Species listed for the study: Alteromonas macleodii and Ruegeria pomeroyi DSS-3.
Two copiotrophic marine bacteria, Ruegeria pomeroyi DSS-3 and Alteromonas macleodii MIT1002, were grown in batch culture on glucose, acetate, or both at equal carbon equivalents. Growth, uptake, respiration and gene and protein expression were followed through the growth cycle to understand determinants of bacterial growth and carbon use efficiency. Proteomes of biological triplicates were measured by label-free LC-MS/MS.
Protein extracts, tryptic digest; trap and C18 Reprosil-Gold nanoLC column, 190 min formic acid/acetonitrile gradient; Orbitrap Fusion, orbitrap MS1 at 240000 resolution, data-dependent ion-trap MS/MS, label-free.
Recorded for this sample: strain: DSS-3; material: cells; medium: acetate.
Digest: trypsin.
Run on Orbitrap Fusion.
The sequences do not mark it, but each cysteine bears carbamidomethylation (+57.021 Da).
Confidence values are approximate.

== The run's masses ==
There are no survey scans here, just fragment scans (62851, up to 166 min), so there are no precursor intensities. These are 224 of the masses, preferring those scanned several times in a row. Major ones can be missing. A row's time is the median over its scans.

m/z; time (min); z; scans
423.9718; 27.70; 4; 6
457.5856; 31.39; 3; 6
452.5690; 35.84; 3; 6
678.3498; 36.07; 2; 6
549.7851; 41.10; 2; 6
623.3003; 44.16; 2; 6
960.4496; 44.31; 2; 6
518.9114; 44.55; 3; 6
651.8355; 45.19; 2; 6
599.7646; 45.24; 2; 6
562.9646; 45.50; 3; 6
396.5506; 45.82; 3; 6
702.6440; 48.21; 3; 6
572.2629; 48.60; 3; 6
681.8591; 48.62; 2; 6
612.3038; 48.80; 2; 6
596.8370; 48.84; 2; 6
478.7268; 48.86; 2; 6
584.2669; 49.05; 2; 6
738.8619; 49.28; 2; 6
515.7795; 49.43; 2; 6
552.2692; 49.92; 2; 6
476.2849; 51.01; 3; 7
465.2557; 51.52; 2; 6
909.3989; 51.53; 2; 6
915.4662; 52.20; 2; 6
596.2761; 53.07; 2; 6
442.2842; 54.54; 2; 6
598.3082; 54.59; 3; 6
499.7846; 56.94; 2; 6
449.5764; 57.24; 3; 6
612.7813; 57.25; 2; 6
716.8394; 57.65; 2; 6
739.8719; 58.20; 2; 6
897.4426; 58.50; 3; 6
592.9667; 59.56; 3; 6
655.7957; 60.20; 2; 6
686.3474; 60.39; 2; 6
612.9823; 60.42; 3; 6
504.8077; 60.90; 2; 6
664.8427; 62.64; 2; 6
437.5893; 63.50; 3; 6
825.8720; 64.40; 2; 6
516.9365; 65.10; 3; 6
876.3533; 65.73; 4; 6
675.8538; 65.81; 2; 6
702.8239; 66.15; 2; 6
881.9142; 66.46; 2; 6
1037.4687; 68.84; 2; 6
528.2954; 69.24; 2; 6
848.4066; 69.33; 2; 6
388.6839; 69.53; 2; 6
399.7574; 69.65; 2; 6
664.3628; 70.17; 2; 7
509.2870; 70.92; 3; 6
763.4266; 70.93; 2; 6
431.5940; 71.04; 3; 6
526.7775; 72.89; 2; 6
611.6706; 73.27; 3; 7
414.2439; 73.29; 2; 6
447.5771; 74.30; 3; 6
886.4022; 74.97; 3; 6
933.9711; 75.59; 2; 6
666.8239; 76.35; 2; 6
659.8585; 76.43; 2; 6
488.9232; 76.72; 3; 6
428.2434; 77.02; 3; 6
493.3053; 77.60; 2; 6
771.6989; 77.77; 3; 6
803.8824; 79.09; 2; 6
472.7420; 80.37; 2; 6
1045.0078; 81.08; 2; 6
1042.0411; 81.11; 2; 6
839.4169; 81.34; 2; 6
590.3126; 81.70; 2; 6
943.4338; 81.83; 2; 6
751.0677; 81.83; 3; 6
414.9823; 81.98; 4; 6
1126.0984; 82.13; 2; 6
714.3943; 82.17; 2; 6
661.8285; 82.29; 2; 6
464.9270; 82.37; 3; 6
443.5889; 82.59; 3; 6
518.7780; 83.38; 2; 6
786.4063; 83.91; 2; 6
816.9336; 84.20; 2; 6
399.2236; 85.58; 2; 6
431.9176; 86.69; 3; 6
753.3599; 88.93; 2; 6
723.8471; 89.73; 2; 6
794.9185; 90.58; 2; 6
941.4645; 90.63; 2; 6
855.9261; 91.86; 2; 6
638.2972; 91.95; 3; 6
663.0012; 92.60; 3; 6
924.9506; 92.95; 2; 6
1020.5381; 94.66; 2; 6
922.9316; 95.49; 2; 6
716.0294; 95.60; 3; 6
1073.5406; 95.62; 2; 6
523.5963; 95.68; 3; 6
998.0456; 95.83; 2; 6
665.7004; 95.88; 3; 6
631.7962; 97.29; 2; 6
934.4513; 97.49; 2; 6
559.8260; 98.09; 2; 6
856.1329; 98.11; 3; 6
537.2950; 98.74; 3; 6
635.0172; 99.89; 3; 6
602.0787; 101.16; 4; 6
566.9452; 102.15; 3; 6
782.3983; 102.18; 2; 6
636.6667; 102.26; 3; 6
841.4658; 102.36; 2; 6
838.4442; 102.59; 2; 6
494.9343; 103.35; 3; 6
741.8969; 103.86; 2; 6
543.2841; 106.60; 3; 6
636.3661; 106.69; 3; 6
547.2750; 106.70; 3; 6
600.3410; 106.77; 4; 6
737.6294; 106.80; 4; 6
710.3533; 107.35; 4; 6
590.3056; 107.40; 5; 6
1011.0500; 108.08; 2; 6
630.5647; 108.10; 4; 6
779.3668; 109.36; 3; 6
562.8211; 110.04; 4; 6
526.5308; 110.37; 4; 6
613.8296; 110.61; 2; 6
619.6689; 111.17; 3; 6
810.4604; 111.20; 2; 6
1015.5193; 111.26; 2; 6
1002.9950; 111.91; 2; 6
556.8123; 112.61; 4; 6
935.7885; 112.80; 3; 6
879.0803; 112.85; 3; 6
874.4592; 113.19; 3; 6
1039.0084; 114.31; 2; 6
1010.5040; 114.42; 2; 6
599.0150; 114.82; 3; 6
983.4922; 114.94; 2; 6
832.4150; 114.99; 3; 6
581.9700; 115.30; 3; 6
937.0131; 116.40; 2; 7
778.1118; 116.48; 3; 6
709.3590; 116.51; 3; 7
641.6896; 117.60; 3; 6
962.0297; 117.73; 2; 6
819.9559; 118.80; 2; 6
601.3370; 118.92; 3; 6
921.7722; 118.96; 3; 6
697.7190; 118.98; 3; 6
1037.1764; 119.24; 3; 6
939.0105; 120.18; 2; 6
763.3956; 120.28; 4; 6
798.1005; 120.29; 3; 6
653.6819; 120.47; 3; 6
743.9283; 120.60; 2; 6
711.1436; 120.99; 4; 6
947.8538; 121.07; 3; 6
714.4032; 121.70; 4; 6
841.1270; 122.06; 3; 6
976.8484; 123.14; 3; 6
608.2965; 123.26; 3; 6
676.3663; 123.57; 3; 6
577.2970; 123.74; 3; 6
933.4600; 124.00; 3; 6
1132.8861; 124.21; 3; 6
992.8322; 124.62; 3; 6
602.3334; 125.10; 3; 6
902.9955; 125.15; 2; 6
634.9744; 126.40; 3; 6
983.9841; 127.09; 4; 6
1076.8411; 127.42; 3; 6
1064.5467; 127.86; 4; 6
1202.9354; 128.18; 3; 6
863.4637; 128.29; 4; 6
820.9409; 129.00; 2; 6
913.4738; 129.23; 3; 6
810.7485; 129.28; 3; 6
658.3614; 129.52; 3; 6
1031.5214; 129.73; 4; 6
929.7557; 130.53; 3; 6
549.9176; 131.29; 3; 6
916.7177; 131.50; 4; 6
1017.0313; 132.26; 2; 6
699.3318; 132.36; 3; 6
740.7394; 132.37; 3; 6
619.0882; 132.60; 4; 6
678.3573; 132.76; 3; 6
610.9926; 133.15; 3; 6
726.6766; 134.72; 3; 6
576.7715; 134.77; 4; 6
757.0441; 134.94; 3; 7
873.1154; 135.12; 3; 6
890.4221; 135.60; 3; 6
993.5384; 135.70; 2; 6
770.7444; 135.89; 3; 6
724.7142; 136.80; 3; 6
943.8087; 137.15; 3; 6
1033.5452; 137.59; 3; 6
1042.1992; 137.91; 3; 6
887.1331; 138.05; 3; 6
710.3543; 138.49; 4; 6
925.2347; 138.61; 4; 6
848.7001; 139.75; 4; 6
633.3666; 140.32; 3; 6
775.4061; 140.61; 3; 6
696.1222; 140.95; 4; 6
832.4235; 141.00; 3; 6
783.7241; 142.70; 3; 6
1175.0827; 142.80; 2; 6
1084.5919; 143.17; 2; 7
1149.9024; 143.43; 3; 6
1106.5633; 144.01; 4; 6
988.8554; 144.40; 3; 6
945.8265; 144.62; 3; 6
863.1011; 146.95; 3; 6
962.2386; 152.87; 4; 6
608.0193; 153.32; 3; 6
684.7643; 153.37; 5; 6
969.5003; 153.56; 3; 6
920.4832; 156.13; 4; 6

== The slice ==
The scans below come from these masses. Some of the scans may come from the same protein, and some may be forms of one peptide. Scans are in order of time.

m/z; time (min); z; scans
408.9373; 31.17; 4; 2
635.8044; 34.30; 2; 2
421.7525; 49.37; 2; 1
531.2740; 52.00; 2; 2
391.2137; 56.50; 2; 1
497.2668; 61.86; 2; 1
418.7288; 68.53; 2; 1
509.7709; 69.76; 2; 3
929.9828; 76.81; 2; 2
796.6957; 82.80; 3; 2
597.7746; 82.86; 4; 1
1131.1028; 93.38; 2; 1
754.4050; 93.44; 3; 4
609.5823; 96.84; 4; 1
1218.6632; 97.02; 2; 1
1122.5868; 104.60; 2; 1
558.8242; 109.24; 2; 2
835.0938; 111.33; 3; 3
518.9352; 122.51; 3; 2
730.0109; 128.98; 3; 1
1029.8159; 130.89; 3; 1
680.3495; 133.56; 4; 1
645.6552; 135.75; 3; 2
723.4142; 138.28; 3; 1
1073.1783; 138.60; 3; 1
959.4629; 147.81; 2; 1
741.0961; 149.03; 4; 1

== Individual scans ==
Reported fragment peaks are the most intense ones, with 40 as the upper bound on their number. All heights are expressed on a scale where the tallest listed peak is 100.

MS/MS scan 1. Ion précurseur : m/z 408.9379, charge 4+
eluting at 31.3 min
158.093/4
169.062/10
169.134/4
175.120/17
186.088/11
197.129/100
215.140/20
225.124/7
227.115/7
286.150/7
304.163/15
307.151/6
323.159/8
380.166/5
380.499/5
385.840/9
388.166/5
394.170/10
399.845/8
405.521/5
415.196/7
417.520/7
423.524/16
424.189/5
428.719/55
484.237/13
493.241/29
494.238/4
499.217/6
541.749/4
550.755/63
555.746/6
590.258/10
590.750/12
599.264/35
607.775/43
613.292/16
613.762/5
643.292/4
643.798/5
Assigned peaks: no assignments
Sequence: unknown

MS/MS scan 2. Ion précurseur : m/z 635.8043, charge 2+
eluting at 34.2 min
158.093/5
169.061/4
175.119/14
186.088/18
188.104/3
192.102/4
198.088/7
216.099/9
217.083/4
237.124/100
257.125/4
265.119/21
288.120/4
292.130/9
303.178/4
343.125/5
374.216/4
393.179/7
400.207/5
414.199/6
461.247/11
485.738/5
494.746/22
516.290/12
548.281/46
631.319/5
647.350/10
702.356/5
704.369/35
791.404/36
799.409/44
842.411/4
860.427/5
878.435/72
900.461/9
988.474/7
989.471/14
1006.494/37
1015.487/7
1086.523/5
Assigned peaks:
158.093: y_1-NH3
175.119: y_1
188.104: internal QS-CO
198.088: internal QS-H2O
216.099: internal QS
237.124: a_2
265.119: b_2
292.130: internal YQ
303.178: y_2
374.216: y_3
393.179: b_3
461.247: y_4
494.746: y_10-H2O++
548.281: y_5
647.350: y_6
704.369: y_7
791.404: y_8
860.427: y_9-H2O
878.435: y_9
988.474: y_10-H2O
989.471: y_10-NH3
1006.494: y_10
Sequence: TYQSSGVSSAQR - 99%
Probably mixed in: ANADTPADAQAAR (2+), giving b_2 186.088, b_3 257.125, y_5 516.290, y_6 631.319, y_7 702.356, y_8 799.409, y_9 900.461, y_10 1015.487, y_11 1086.523

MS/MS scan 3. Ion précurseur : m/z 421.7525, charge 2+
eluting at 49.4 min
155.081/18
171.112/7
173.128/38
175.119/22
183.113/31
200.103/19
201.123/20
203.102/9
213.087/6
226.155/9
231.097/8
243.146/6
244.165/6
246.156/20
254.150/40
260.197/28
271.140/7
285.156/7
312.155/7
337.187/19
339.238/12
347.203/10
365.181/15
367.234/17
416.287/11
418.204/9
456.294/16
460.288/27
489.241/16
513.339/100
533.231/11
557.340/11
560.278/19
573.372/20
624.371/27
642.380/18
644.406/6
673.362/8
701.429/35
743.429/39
Assigned peaks:
155.081: internal PG
173.128: a_2
183.113: b_2-H2O
201.123: b_2
203.102: internal TE-CO
213.087: internal TE-H2O
231.097: internal TE
254.150: internal PGV
260.197: y_2
312.155: b_3-H2O
367.234: internal PGVL
416.287: y_4
513.339: y_5
624.371: y_6-H2O
642.380: y_6
743.429: y_7
Sequence: VTEPGVLK - 99%
Probably mixed in: GLLAAGADR (2+), giving b_2 171.112, y_1 175.119, y_4 418.204, y_5 489.241, y_6 560.278, y_7 673.362

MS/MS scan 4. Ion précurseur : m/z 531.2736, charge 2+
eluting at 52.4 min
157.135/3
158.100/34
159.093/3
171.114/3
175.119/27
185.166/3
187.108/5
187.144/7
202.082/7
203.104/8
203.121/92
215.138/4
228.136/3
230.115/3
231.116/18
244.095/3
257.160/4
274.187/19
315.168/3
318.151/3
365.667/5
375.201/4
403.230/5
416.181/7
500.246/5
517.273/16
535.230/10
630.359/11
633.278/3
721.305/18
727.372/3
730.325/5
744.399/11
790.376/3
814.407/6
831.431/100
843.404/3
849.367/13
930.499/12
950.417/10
Assigned peaks:
175.119: y_1
187.108: internal VS
202.082: internal SN
203.121: a_2
228.136: internal NI
231.116: b_2
244.095: internal NE
257.160: y_2-NH3
274.187: y_2
315.168: internal SNI
318.151: b_3
403.230: y_3
500.246: y_4-NH3
517.273: y_4
630.359: y_5
727.372: y_6-NH3
744.399: y_6
814.407: y_7-NH3
831.431: y_7
930.499: y_8
Sequence: MVSNINEVR - 99%
Probably mixed in: ITQWCAER (2+), giving b_2 215.138, y_3 375.201, y_4 535.230, y_5 721.305, y_6 849.367, y_7 950.417

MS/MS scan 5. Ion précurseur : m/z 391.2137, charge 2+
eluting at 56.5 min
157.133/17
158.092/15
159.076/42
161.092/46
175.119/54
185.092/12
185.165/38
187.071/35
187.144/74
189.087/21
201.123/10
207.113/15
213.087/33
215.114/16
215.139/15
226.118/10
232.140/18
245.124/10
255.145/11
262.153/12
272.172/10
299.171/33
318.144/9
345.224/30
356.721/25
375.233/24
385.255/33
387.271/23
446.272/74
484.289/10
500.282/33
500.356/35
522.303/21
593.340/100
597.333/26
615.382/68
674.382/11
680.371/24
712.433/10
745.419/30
Assigned peaks:
158.092: y_1-NH3
161.092: a_2
175.119: y_1
189.087: b_2
215.114: y_2-NH3
232.140: y_2
318.144: b_3-H2O
345.224: y_3
446.272: y_4
593.340: y_5
680.371: y_6
Sequence: TSFTIGR - 99%

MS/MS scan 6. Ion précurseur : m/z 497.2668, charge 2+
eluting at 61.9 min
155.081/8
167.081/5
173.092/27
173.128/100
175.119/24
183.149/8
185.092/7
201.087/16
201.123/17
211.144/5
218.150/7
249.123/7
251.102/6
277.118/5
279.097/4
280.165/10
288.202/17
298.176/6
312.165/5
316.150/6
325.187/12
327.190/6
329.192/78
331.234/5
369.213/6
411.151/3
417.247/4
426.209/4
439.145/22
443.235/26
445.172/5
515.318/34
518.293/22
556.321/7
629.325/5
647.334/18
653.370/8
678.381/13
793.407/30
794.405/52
Assigned peaks:
173.128: a_2
201.123: b_2
218.150: y_2
280.165: internal PSL-H2O
298.176: internal PSL
316.150: b_3
331.234: y_3
369.213: internal PSLA
515.318: y_5
678.381: y_6
793.407: y_7
Sequence: TVDYPSLAK - 99%
Probably mixed in: AEFETEIR (2+), giving y_1 175.119, b_2 201.087, y_2 288.202, y_3 417.247, y_4 518.293, y_5 647.334, y_6 794.405

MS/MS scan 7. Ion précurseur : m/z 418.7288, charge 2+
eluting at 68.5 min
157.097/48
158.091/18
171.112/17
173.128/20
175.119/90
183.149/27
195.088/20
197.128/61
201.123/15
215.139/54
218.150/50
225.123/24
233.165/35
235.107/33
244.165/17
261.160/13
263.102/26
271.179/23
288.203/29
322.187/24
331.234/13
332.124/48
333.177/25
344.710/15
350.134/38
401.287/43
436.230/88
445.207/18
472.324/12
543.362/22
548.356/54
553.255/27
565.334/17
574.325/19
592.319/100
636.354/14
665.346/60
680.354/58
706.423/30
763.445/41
Assigned peaks:
157.097: b_2
201.123: y_2-NH3
218.150: y_2
331.234: y_3
565.334: y_5
680.354: y_6
Sequence: GVDFSIAK - 90%
Probably mixed in: AGGTFILR (2+), giving y_1 175.119, y_2 288.203, y_3 401.287, y_4 548.356, y_6 706.423, y_7 763.445

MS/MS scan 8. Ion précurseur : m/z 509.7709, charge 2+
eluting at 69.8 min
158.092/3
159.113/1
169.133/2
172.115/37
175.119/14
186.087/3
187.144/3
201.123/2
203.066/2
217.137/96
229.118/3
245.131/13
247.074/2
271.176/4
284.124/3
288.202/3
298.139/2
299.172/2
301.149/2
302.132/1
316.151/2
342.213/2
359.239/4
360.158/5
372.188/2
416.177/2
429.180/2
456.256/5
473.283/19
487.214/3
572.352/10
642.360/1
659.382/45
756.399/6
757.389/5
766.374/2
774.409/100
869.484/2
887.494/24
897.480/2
Assigned peaks:
158.092: y_1-NH3
175.119: y_1
186.087: internal NA
201.123: internal LD-CO
203.066: internal DS
217.137: a_2
229.118: internal LD
245.131: b_2
271.176: y_2-NH3
284.124: internal DSV-H2O
288.202: y_2
298.139: internal LDS-H2O
299.172: internal NAL
301.149: internal SVN
302.132: internal DSV
316.151: internal LDS
342.213: y_3-NH3
359.239: y_3
360.158: b_3
372.188: internal SVNA
416.177: internal DSVN
429.180: b_4-H2O
456.256: y_4-NH3
473.283: y_4
572.352: y_5
642.360: y_6-NH3
659.382: y_6
756.399: y_7-H2O
757.389: y_7-NH3
774.409: y_7
869.484: y_8-H2O
887.494: y_8
Sequence: MLDSVNALR - 99%

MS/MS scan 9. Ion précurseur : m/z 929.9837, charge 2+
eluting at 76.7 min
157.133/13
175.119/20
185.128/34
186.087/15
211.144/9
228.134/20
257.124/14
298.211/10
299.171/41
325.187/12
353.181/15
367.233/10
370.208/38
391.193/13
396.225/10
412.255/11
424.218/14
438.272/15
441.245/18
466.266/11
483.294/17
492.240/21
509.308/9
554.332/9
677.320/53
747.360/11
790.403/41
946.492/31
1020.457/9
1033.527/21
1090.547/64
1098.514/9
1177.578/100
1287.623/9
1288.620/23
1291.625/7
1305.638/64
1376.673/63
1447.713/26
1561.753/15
Assigned peaks:
157.133: a_2
175.119: y_1
185.128: b_2
186.087: internal NA
228.134: internal LN
257.124: internal NAA
298.211: b_3
299.171: internal ALN
370.208: internal ALNA
391.193: y_3
412.255: b_4
466.266: b_5-NH3
483.294: b_5
492.240: y_4
554.332: b_6
677.320: y_6
790.403: y_7
946.492: y_9
1033.527: y_10
1090.547: y_11
1177.578: y_12
1287.623: y_13-H2O
1288.620: y_13-NH3
1305.638: y_13
1376.673: y_14
1447.713: y_15
1561.753: y_16
Sequence: LALNAAQSGSGVLGQTSER - 99%

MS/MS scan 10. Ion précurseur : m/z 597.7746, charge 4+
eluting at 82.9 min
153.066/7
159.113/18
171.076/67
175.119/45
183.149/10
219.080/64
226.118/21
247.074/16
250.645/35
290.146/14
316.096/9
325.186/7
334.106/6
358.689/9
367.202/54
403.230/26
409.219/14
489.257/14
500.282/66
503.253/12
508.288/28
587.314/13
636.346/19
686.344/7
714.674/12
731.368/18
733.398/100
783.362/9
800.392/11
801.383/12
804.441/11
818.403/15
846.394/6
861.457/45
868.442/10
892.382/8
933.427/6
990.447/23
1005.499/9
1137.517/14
Assigned peaks:
175.119: y_1
219.080: a_2
247.074: b_2
250.645: y_4++
290.146: y_2
316.096: b_3-H2O
334.106: b_3
403.230: y_3
500.282: y_4
587.314: y_5
714.674: y_19+++
731.368: y_7
846.394: y_8
892.382: b_16-H2O++
933.427: y_9
990.447: y_10
1137.517: y_11
Sequence: DMSVQNRPWHFGSDGSSPIDR - 99%
Probably mixed in: EFKVEANIGAPQVAYR (3+), giving y_3 409.219, y_4 508.288, y_5 636.346, y_6 733.398, y_7 804.441, b_7 818.403, y_8 861.457

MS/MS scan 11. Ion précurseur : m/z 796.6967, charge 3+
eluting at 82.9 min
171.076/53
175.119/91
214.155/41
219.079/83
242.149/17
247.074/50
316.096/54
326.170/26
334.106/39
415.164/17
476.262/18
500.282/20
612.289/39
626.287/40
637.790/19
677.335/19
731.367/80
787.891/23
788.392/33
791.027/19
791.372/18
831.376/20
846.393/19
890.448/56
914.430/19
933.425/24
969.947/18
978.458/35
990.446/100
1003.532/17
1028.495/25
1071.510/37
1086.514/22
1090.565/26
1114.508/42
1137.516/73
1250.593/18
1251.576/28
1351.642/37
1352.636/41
Same neutral mass as scan 10, in a different charge state and at about the same time. Recurring here: that scan's b_3, y_1, y_4, y_7, y_8, y_9, y_10 and y_11.
Assigned peaks:
175.119: y_1
219.079: a_2
247.074: b_2
316.096: b_3-H2O
326.170: internal PID
334.106: b_3
415.164: b_4-H2O
500.282: y_4
626.287: b_10++
637.790: y_12++
731.367: y_7
791.027: p-NH3+++
831.376: b_7
846.393: y_8
914.430: y_16++
933.425: y_9
969.947: y_17-NH3++
978.458: y_17++
990.446: y_10
1071.510: y_19++
1086.514: a_9
1114.508: b_9
1137.516: y_11
1251.576: b_10
Sequence: DMSVQNRPWHFGSDGSSPIDR - 99%
Probably mixed in: QITCSLGGVSNGFPR (2+), giving b_2 242.149, y_4 476.262, y_6 677.335, y_9 890.448, y_10 1003.532, y_11 1090.565, y_12 1250.593, y_13 1351.642

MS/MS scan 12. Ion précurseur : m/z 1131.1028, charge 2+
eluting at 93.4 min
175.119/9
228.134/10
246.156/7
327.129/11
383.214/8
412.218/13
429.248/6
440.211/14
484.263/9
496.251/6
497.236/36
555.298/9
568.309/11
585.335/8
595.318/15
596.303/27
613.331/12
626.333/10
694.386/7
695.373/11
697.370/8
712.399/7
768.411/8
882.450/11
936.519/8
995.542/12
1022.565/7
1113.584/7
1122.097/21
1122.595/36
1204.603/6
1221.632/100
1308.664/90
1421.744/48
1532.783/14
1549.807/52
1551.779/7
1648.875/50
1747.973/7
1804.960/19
Assigned peaks:
175.119: y_1
228.134: internal VQ
246.156: y_2
327.129: b_4-NH3
383.214: y_3
440.211: b_5-NH3
484.263: y_4
496.251: b_6-H2O
497.236: b_6-NH3
555.298: y_5
585.335: a_7
595.318: b_7-H2O
596.303: b_7-NH3
613.331: b_7
626.333: y_6
694.386: b_8-H2O
695.373: b_8-NH3
697.370: y_7
712.399: b_8
768.411: y_8
882.450: y_9
936.519: b_10-NH3
995.542: y_10
1022.565: b_11-H2O
1122.097: p-H2O++
1122.595: p-NH3++
1204.603: y_12-NH3
1221.632: y_12
1308.664: y_13
1421.744: y_14
1532.783: y_15-NH3
1549.807: y_15
1648.875: y_16
1804.960: y_18
Sequence: QASGLGVVQLSPELNAAAATHAR - 99%

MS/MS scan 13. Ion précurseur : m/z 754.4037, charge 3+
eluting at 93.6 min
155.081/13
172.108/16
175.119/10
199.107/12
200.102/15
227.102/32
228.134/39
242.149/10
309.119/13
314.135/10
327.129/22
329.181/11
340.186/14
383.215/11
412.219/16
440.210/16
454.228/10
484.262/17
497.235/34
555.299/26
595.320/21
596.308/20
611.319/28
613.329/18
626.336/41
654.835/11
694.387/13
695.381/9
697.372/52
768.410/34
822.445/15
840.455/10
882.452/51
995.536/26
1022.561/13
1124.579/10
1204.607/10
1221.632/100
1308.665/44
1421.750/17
Same neutral mass as scan 12, in a different charge state and at about the same time. The peaks in common include that scan's y_6, y_7, y_8, y_9, y_10, y_12, y_13 and y_14.
Assigned peaks:
172.108: a_2
175.119: y_1
199.107: internal PE-CO
200.102: b_2
227.102: internal PE
228.134: internal VQ
242.149: internal QL
314.135: internal SPE
327.129: b_4-NH3
329.181: internal QLS
340.186: y_7-H2O++
383.215: y_3
440.210: b_5-NH3
454.228: internal PELN
484.262: y_4
497.235: b_6-NH3
555.299: y_5
595.320: b_7-H2O
596.308: b_7-NH3
611.319: y_12++
613.329: b_7
626.336: y_6
654.835: y_13++
694.387: b_8-H2O
697.372: y_7
768.410: y_8
822.445: b_9-H2O
840.455: b_9
882.452: y_9
995.536: y_10
1022.561: b_11-H2O
1124.579: y_11
1204.607: y_12-NH3
1221.632: y_12
1308.665: y_13
1421.750: y_14
Sequence: QASGLGVVQLSPELNAAAATHAR - 99%

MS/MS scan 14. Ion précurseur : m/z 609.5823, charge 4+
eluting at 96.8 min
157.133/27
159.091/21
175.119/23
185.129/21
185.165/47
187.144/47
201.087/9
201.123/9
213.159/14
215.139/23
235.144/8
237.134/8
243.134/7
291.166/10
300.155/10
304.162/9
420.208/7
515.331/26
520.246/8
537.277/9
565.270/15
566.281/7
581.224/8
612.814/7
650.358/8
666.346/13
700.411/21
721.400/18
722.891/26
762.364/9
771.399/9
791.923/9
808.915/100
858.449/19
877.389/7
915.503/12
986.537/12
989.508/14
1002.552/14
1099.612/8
Assigned peaks:
157.133: a_2
175.119: y_1
185.129: b_2
515.331: y_5
650.358: b_7
700.411: y_7
721.400: b_8
915.503: y_9
986.537: y_10
989.508: b_20++
1002.552: y_19-H2O++
1099.612: y_11
Sequence: ALASAHVAPYNQILASQGQGGLLR - 90%

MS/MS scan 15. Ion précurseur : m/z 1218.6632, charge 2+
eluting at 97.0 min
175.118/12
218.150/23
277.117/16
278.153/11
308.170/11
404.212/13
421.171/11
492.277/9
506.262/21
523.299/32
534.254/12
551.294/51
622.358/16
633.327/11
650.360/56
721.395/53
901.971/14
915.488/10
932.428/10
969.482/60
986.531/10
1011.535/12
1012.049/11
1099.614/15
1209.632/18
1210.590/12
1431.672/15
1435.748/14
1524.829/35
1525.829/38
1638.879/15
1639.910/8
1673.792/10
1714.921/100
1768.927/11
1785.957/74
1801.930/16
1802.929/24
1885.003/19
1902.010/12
Assigned peaks:
175.118: y_1
308.170: internal AHV
523.299: a_6
551.294: b_6
650.360: b_7
721.395: b_8
915.488: y_9
986.531: y_10
1011.535: y_19++
1099.614: y_11
1209.632: p-NH3++
1714.921: y_16
1768.927: y_17-NH3
1785.957: y_17
1885.003: y_18
Sequence: ALASAHVAPYNQILASQGQGGLLR isolated at M+1 - 90%

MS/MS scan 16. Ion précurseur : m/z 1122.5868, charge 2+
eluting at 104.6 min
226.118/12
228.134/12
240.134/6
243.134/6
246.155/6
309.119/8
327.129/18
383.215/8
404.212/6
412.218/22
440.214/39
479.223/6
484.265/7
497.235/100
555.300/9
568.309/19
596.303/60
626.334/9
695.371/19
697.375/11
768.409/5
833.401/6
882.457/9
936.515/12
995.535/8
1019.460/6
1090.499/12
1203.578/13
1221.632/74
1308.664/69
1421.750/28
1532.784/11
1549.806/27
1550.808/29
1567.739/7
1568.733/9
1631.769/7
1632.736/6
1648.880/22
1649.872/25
Against scan 13, the neutral mass is about 17.03 Da lighter. The peaks in common include scan 13's y_6, y_7, y_8, y_9, y_10, y_12, y_13 and y_14. Moved by the same mass: that scan's b_7 to 596.303.
Assigned peaks:
228.134: internal VQ
246.155: y_2
309.119: b_4-H2O
327.129: b_4
383.215: y_3
412.218: a_5
440.214: b_5
479.223: b_6-H2O
484.265: y_4
497.235: b_6
555.300: y_5
568.309: a_7
596.303: b_7
626.334: y_6
695.371: b_8
697.375: y_7
768.409: y_8
882.457: y_9
936.515: b_10
995.535: y_10
1221.632: y_12
1308.664: y_13
1421.750: y_14
1532.784: y_15-NH3
1549.806: y_15
1550.808: y_15 M+1
1648.880: y_16
1649.872: y_16 M+1
Sequence: [-17.0265]-QASGLGVVQLSPELNAAAATHAR - 99%
Probably mixed in: EIINTSGLNVIAADNLSDGAEK (2+), giving b_2 243.134, y_4 404.212, y_8 833.401, y_10 1019.460, y_11 1090.499, y_12 1203.578

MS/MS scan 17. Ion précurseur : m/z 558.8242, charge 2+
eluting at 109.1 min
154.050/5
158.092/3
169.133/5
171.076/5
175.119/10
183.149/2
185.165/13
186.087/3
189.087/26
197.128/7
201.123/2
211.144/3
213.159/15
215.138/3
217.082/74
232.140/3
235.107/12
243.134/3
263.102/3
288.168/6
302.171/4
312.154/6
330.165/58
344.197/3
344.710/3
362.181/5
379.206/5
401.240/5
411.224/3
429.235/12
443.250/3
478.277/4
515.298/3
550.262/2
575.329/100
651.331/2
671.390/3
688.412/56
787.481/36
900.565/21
Assigned peaks:
158.092: y_1-NH3
169.133: internal PV-CO
175.119: y_1
183.149: internal LP-CO
185.165: internal LV-CO
189.087: a_2
197.128: internal PV
211.144: internal LP
213.159: internal LV
215.138: internal EL-CO
217.082: b_2
232.140: y_2
243.134: internal EL
288.168: y_5++
302.171: a_3
312.154: b_3-H2O
330.165: b_3
344.197: internal PVF
344.710: y_6++
362.181: y_3-NH3
379.206: y_3
401.240: a_4
411.224: b_4-H2O
429.235: b_4
478.277: y_4
575.329: y_5
671.390: y_6-NH3
688.412: y_6
787.481: y_7
900.565: y_8
Sequence: SELVLPVFGR - 99%

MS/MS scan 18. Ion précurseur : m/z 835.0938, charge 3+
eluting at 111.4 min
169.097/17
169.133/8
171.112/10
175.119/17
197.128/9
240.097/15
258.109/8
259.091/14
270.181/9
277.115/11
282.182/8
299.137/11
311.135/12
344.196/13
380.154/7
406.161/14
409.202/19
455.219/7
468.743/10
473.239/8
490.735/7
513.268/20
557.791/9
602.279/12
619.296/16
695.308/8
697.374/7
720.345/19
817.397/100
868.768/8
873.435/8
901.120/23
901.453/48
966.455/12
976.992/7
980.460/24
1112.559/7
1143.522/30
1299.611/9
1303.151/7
Assigned peaks:
171.112: b_2
270.181: b_3
277.115: y_3
966.455: y_10
Sequence: VAVLNEASTSAAAAPAIPVFSASTSGN - 60%

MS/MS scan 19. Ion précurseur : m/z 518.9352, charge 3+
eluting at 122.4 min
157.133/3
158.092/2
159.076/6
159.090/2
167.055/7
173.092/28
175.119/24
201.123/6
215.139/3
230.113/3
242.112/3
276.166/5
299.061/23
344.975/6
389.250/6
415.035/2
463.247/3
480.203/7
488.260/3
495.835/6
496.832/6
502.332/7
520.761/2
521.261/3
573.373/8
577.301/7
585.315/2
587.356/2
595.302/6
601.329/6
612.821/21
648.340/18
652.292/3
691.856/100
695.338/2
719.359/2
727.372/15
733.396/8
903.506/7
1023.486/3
Assigned peaks: no assignments
Sequence: unassigned

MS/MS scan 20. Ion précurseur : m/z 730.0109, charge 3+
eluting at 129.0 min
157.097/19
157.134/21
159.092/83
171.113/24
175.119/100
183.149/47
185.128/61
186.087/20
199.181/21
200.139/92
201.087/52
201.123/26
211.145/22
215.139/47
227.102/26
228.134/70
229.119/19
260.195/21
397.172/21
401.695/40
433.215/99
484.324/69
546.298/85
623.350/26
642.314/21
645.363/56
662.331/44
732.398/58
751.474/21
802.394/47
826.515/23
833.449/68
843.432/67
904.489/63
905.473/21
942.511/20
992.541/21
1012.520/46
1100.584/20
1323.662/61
Assigned peaks: no assignments
Sequence: unidentified

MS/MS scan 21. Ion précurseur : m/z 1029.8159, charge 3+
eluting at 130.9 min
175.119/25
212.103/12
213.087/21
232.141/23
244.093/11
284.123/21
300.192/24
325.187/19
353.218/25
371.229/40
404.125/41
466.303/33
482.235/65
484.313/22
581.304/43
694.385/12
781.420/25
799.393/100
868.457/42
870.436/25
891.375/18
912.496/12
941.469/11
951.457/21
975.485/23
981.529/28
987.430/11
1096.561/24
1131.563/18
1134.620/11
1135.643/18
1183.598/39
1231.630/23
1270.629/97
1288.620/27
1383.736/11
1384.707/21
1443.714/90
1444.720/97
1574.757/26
Assigned peaks:
175.119: y_1
232.141: y_2
244.093: b_2
300.192: internal SLV
325.187: internal PLN
404.125: b_3
482.235: y_4
581.304: y_5
694.385: y_6
781.420: y_7
868.457: y_8
891.375: b_7
981.529: y_9
987.430: b_8-NH3
1096.561: y_10
1183.598: y_11
1270.629: y_12
Sequence: NECPLNYIQNDGQSAISSDLSSLVSYGR - 99%

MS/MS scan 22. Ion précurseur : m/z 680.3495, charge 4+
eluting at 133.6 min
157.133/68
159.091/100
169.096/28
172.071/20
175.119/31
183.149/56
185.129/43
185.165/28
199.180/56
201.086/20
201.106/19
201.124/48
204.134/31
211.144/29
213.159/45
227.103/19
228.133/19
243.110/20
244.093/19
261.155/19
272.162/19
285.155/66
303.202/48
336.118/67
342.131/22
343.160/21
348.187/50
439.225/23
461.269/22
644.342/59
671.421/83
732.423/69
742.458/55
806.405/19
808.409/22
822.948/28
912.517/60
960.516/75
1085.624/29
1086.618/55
Assigned peaks:
169.096: b_2
204.134: y_2
228.133: a_3
261.155: y_3
348.187: y_4
461.269: y_5
732.423: y_8
960.516: y_10
Sequence: APSEVVAATSAFLQNSGQPMASLISGGK - 90%

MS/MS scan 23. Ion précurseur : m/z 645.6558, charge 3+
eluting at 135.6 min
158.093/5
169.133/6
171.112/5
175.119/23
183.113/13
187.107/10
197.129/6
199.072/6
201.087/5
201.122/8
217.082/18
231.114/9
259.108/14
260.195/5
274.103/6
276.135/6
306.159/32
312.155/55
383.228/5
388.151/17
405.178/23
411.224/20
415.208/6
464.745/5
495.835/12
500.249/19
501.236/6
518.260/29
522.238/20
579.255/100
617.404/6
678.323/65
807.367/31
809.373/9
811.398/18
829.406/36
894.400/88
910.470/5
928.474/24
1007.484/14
Assigned peaks:
158.093: y_1-NH3
169.133: internal PV-CO
175.119: y_1
183.113: internal IS-H2O
197.129: internal PV
199.072: internal SE-H2O
201.122: internal IS
217.082: internal SE
259.108: b_2-NH3
274.103: internal GSE
276.135: b_2
306.159: y_2
312.155: internal PVD
388.151: b_3-NH3
405.178: b_3
411.224: internal PVDV
500.249: b_4-H2O
501.236: b_4-NH3
518.260: b_4
522.238: y_4
579.255: y_5
678.323: y_6
807.367: y_7
811.398: b_7-H2O
829.406: b_7
894.400: y_8
910.470: b_8-H2O
928.474: b_8
1007.484: y_9
Sequence: QFELPVDVISEVGSEMR - 99%

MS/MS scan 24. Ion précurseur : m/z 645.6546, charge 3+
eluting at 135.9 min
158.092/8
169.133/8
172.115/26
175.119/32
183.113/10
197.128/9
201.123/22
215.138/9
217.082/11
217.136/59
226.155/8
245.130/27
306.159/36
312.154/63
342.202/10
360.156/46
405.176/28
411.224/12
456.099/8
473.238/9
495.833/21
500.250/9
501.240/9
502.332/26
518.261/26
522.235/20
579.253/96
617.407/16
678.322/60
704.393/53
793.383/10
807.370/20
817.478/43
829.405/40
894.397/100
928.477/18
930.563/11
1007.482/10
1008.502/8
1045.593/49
The same precursor as scan 23 and at about the same time. Recurring here: that scan's y_1, y_2, y_4, y_5, y_6, y_7, y_8 and y_9.
Assigned peaks:
158.092: y_1-NH3
169.133: internal PV-CO
175.119: y_1
183.113: internal IS-H2O
197.128: internal PV
201.123: internal IS
217.082: internal SE
306.159: y_2
312.154: internal PVD
405.176: b_3
411.224: internal PVDV
500.250: b_4-H2O
518.261: b_4
522.235: y_4
579.253: y_5
678.322: y_6
807.370: y_7
829.405: b_7
894.397: y_8
928.477: b_8
1007.482: y_9
Sequence: QFELPVDVISEVGSEMR - 99%

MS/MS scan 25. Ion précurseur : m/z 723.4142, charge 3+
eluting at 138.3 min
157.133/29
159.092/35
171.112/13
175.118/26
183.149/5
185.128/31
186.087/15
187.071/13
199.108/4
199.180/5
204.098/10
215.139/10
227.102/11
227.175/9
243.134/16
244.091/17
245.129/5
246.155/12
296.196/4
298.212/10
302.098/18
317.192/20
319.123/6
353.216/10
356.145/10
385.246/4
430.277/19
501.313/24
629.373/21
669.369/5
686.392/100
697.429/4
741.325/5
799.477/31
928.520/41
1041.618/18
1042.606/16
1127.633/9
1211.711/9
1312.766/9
Assigned peaks: no assignments
Sequence: unassigned

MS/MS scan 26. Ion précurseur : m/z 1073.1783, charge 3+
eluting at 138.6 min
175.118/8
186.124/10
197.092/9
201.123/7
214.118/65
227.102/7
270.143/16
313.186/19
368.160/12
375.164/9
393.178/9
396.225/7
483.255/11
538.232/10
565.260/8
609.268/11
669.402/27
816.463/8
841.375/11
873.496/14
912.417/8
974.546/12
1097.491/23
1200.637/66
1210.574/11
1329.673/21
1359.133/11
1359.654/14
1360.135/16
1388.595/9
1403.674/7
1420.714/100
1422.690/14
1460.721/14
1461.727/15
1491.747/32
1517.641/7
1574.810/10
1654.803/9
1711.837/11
Assigned peaks: no assignments
Sequence: none found

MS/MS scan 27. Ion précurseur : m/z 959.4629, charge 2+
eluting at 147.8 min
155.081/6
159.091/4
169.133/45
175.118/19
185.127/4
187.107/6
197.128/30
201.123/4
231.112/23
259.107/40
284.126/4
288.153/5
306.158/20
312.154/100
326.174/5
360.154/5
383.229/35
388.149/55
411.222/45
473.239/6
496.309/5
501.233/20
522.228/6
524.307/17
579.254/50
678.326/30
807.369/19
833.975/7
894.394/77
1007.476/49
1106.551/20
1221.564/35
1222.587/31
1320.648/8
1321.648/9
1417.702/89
Against scan 24, the neutral mass is about 17.03 Da lighter. The peaks in common include that scan's y_1, y_2, y_4, y_5, y_6, y_7, y_8 and y_9. Moved by the same mass: that scan's b_3 to 388.149, b_4 to 501.233.
Assigned peaks:
169.133: internal PV-CO
175.118: y_1
197.128: internal PV
201.123: internal IS
231.112: a_2
259.107: b_2
306.158: y_2
312.154: internal PVD
360.154: a_3
388.149: b_3
411.222: internal PVDV
473.239: a_4
501.233: b_4
522.228: y_4
524.307: internal PVDVI
579.254: y_5
678.326: y_6
807.369: y_7
894.394: y_8
1007.476: y_9
1106.551: y_10
1221.564: y_11
1222.587: b_11-H2O
1320.648: y_12
1321.648: b_12-H2O
1417.702: y_13
Sequence: [-17.0265]-QFELPVDVISEVGSEMR - 99%

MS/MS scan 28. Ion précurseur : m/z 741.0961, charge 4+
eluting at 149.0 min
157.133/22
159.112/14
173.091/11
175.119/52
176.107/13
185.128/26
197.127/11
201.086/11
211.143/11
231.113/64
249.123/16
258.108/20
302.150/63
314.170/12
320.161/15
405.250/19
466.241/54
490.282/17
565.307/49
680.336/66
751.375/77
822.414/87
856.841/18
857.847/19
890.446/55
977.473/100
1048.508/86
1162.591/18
Assigned peaks: no assignments
Sequence: unassigned

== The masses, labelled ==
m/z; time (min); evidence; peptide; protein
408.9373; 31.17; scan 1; unassigned; -
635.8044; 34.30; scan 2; TYQSSGVSSAQR; Peptidoglycan binding-like domain-containing protein (Q5LPV3)
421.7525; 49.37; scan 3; VTEPGVLK; GAF domain-containing protein (Q5LN07)
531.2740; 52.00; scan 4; MVSNINEVR; glmS
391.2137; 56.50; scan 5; TSFTIGR; Membrane protein, putative (Q5LTL0)
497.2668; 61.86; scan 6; TVDYPSLAK; GAF domain-containing protein (Q5LN07)
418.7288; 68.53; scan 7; GVDFSIAK; glmS
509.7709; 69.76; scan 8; MLDSVNALR; Lipoprotein, putative (Q5LWN5)
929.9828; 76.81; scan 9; LALNAAQSGSGVLGQTSER; Peptidoglycan binding-like domain-containing protein (Q5LPV3)
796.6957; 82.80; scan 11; DMSVQNRPWHFGSDGSSPIDR; Lipoprotein, putative (Q5LWN5)
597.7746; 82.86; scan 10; DMSVQNRPWHFGSDGSSPIDR; Lipoprotein, putative (Q5LWN5)
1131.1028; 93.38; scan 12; QASGLGVVQLSPELNAAAATHAR; Lipoprotein, putative (Q5LWN5)
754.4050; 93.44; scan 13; QASGLGVVQLSPELNAAAATHAR; Lipoprotein, putative (Q5LWN5)
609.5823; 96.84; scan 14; ALASAHVAPYNQILASQGQGGLLR; Peptidoglycan binding-like domain-containing protein (Q5LPV3)
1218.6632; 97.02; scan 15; ALASAHVAPYNQILASQGQGGLLR isolated at M+1; Peptidoglycan binding-like domain-containing protein (Q5LPV3)
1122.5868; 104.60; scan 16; [-17.0265]-QASGLGVVQLSPELNAAAATHAR; Lipoprotein, putative (Q5LWN5)
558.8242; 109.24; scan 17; SELVLPVFGR; GAF domain-containing protein (Q5LN07)
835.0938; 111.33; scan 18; VAVLNEASTSAAAAPAIPVFSASTSGN (uncertain); Peptidoglycan binding-like domain-containing protein (Q5LPV3), if the peptide is right
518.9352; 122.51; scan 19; unassigned; -
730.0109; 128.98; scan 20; unassigned; -
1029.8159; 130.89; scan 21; NECPLNYIQNDGQSAISSDLSSLVSYGR; glmS
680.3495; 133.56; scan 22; APSEVVAATSAFLQNSGQPMASLISGGK; Peptidoglycan binding-like domain-containing protein (Q5LPV3)
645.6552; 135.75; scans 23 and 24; QFELPVDVISEVGSEMR; glmS
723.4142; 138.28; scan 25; unassigned; -
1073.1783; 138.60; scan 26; unassigned; -
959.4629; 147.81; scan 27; [-17.0265]-QFELPVDVISEVGSEMR; glmS
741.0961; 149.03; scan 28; unassigned; -

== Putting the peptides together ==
- Scans 2, 9, 14, 15 and 22: 4 peptides of Peptidoglycan binding-like domain-containing protein (SPO2746, Q5LPV3). These scans cover residues 60-71, 133-156, 299-326 and 383-401 of its 428 residues. Scan 18 may belong here too.
- Scans 3, 6 and 17: 3 peptides of GAF domain-containing protein (SPO3405, Q5LN07). These scans cover residues 2-10, 48-55 and 105-114 of its 150 residues.
- Scans 4, 7, 21, 23, 24 and 27: 4 peptides of Glutamine--fructose-6-phosphate aminotransferase [isomerizing] (glmS, Q5LL87). These scans cover residues 180-207, 316-332, 471-478 and 527-535 of its 607 residues.
- Scans 8, 10, 11, 12, 13 and 16: 3 peptides of Lipoprotein, putative (SPO0076, Q5LWN5). These scans cover residues 53-105 of its 172 residues.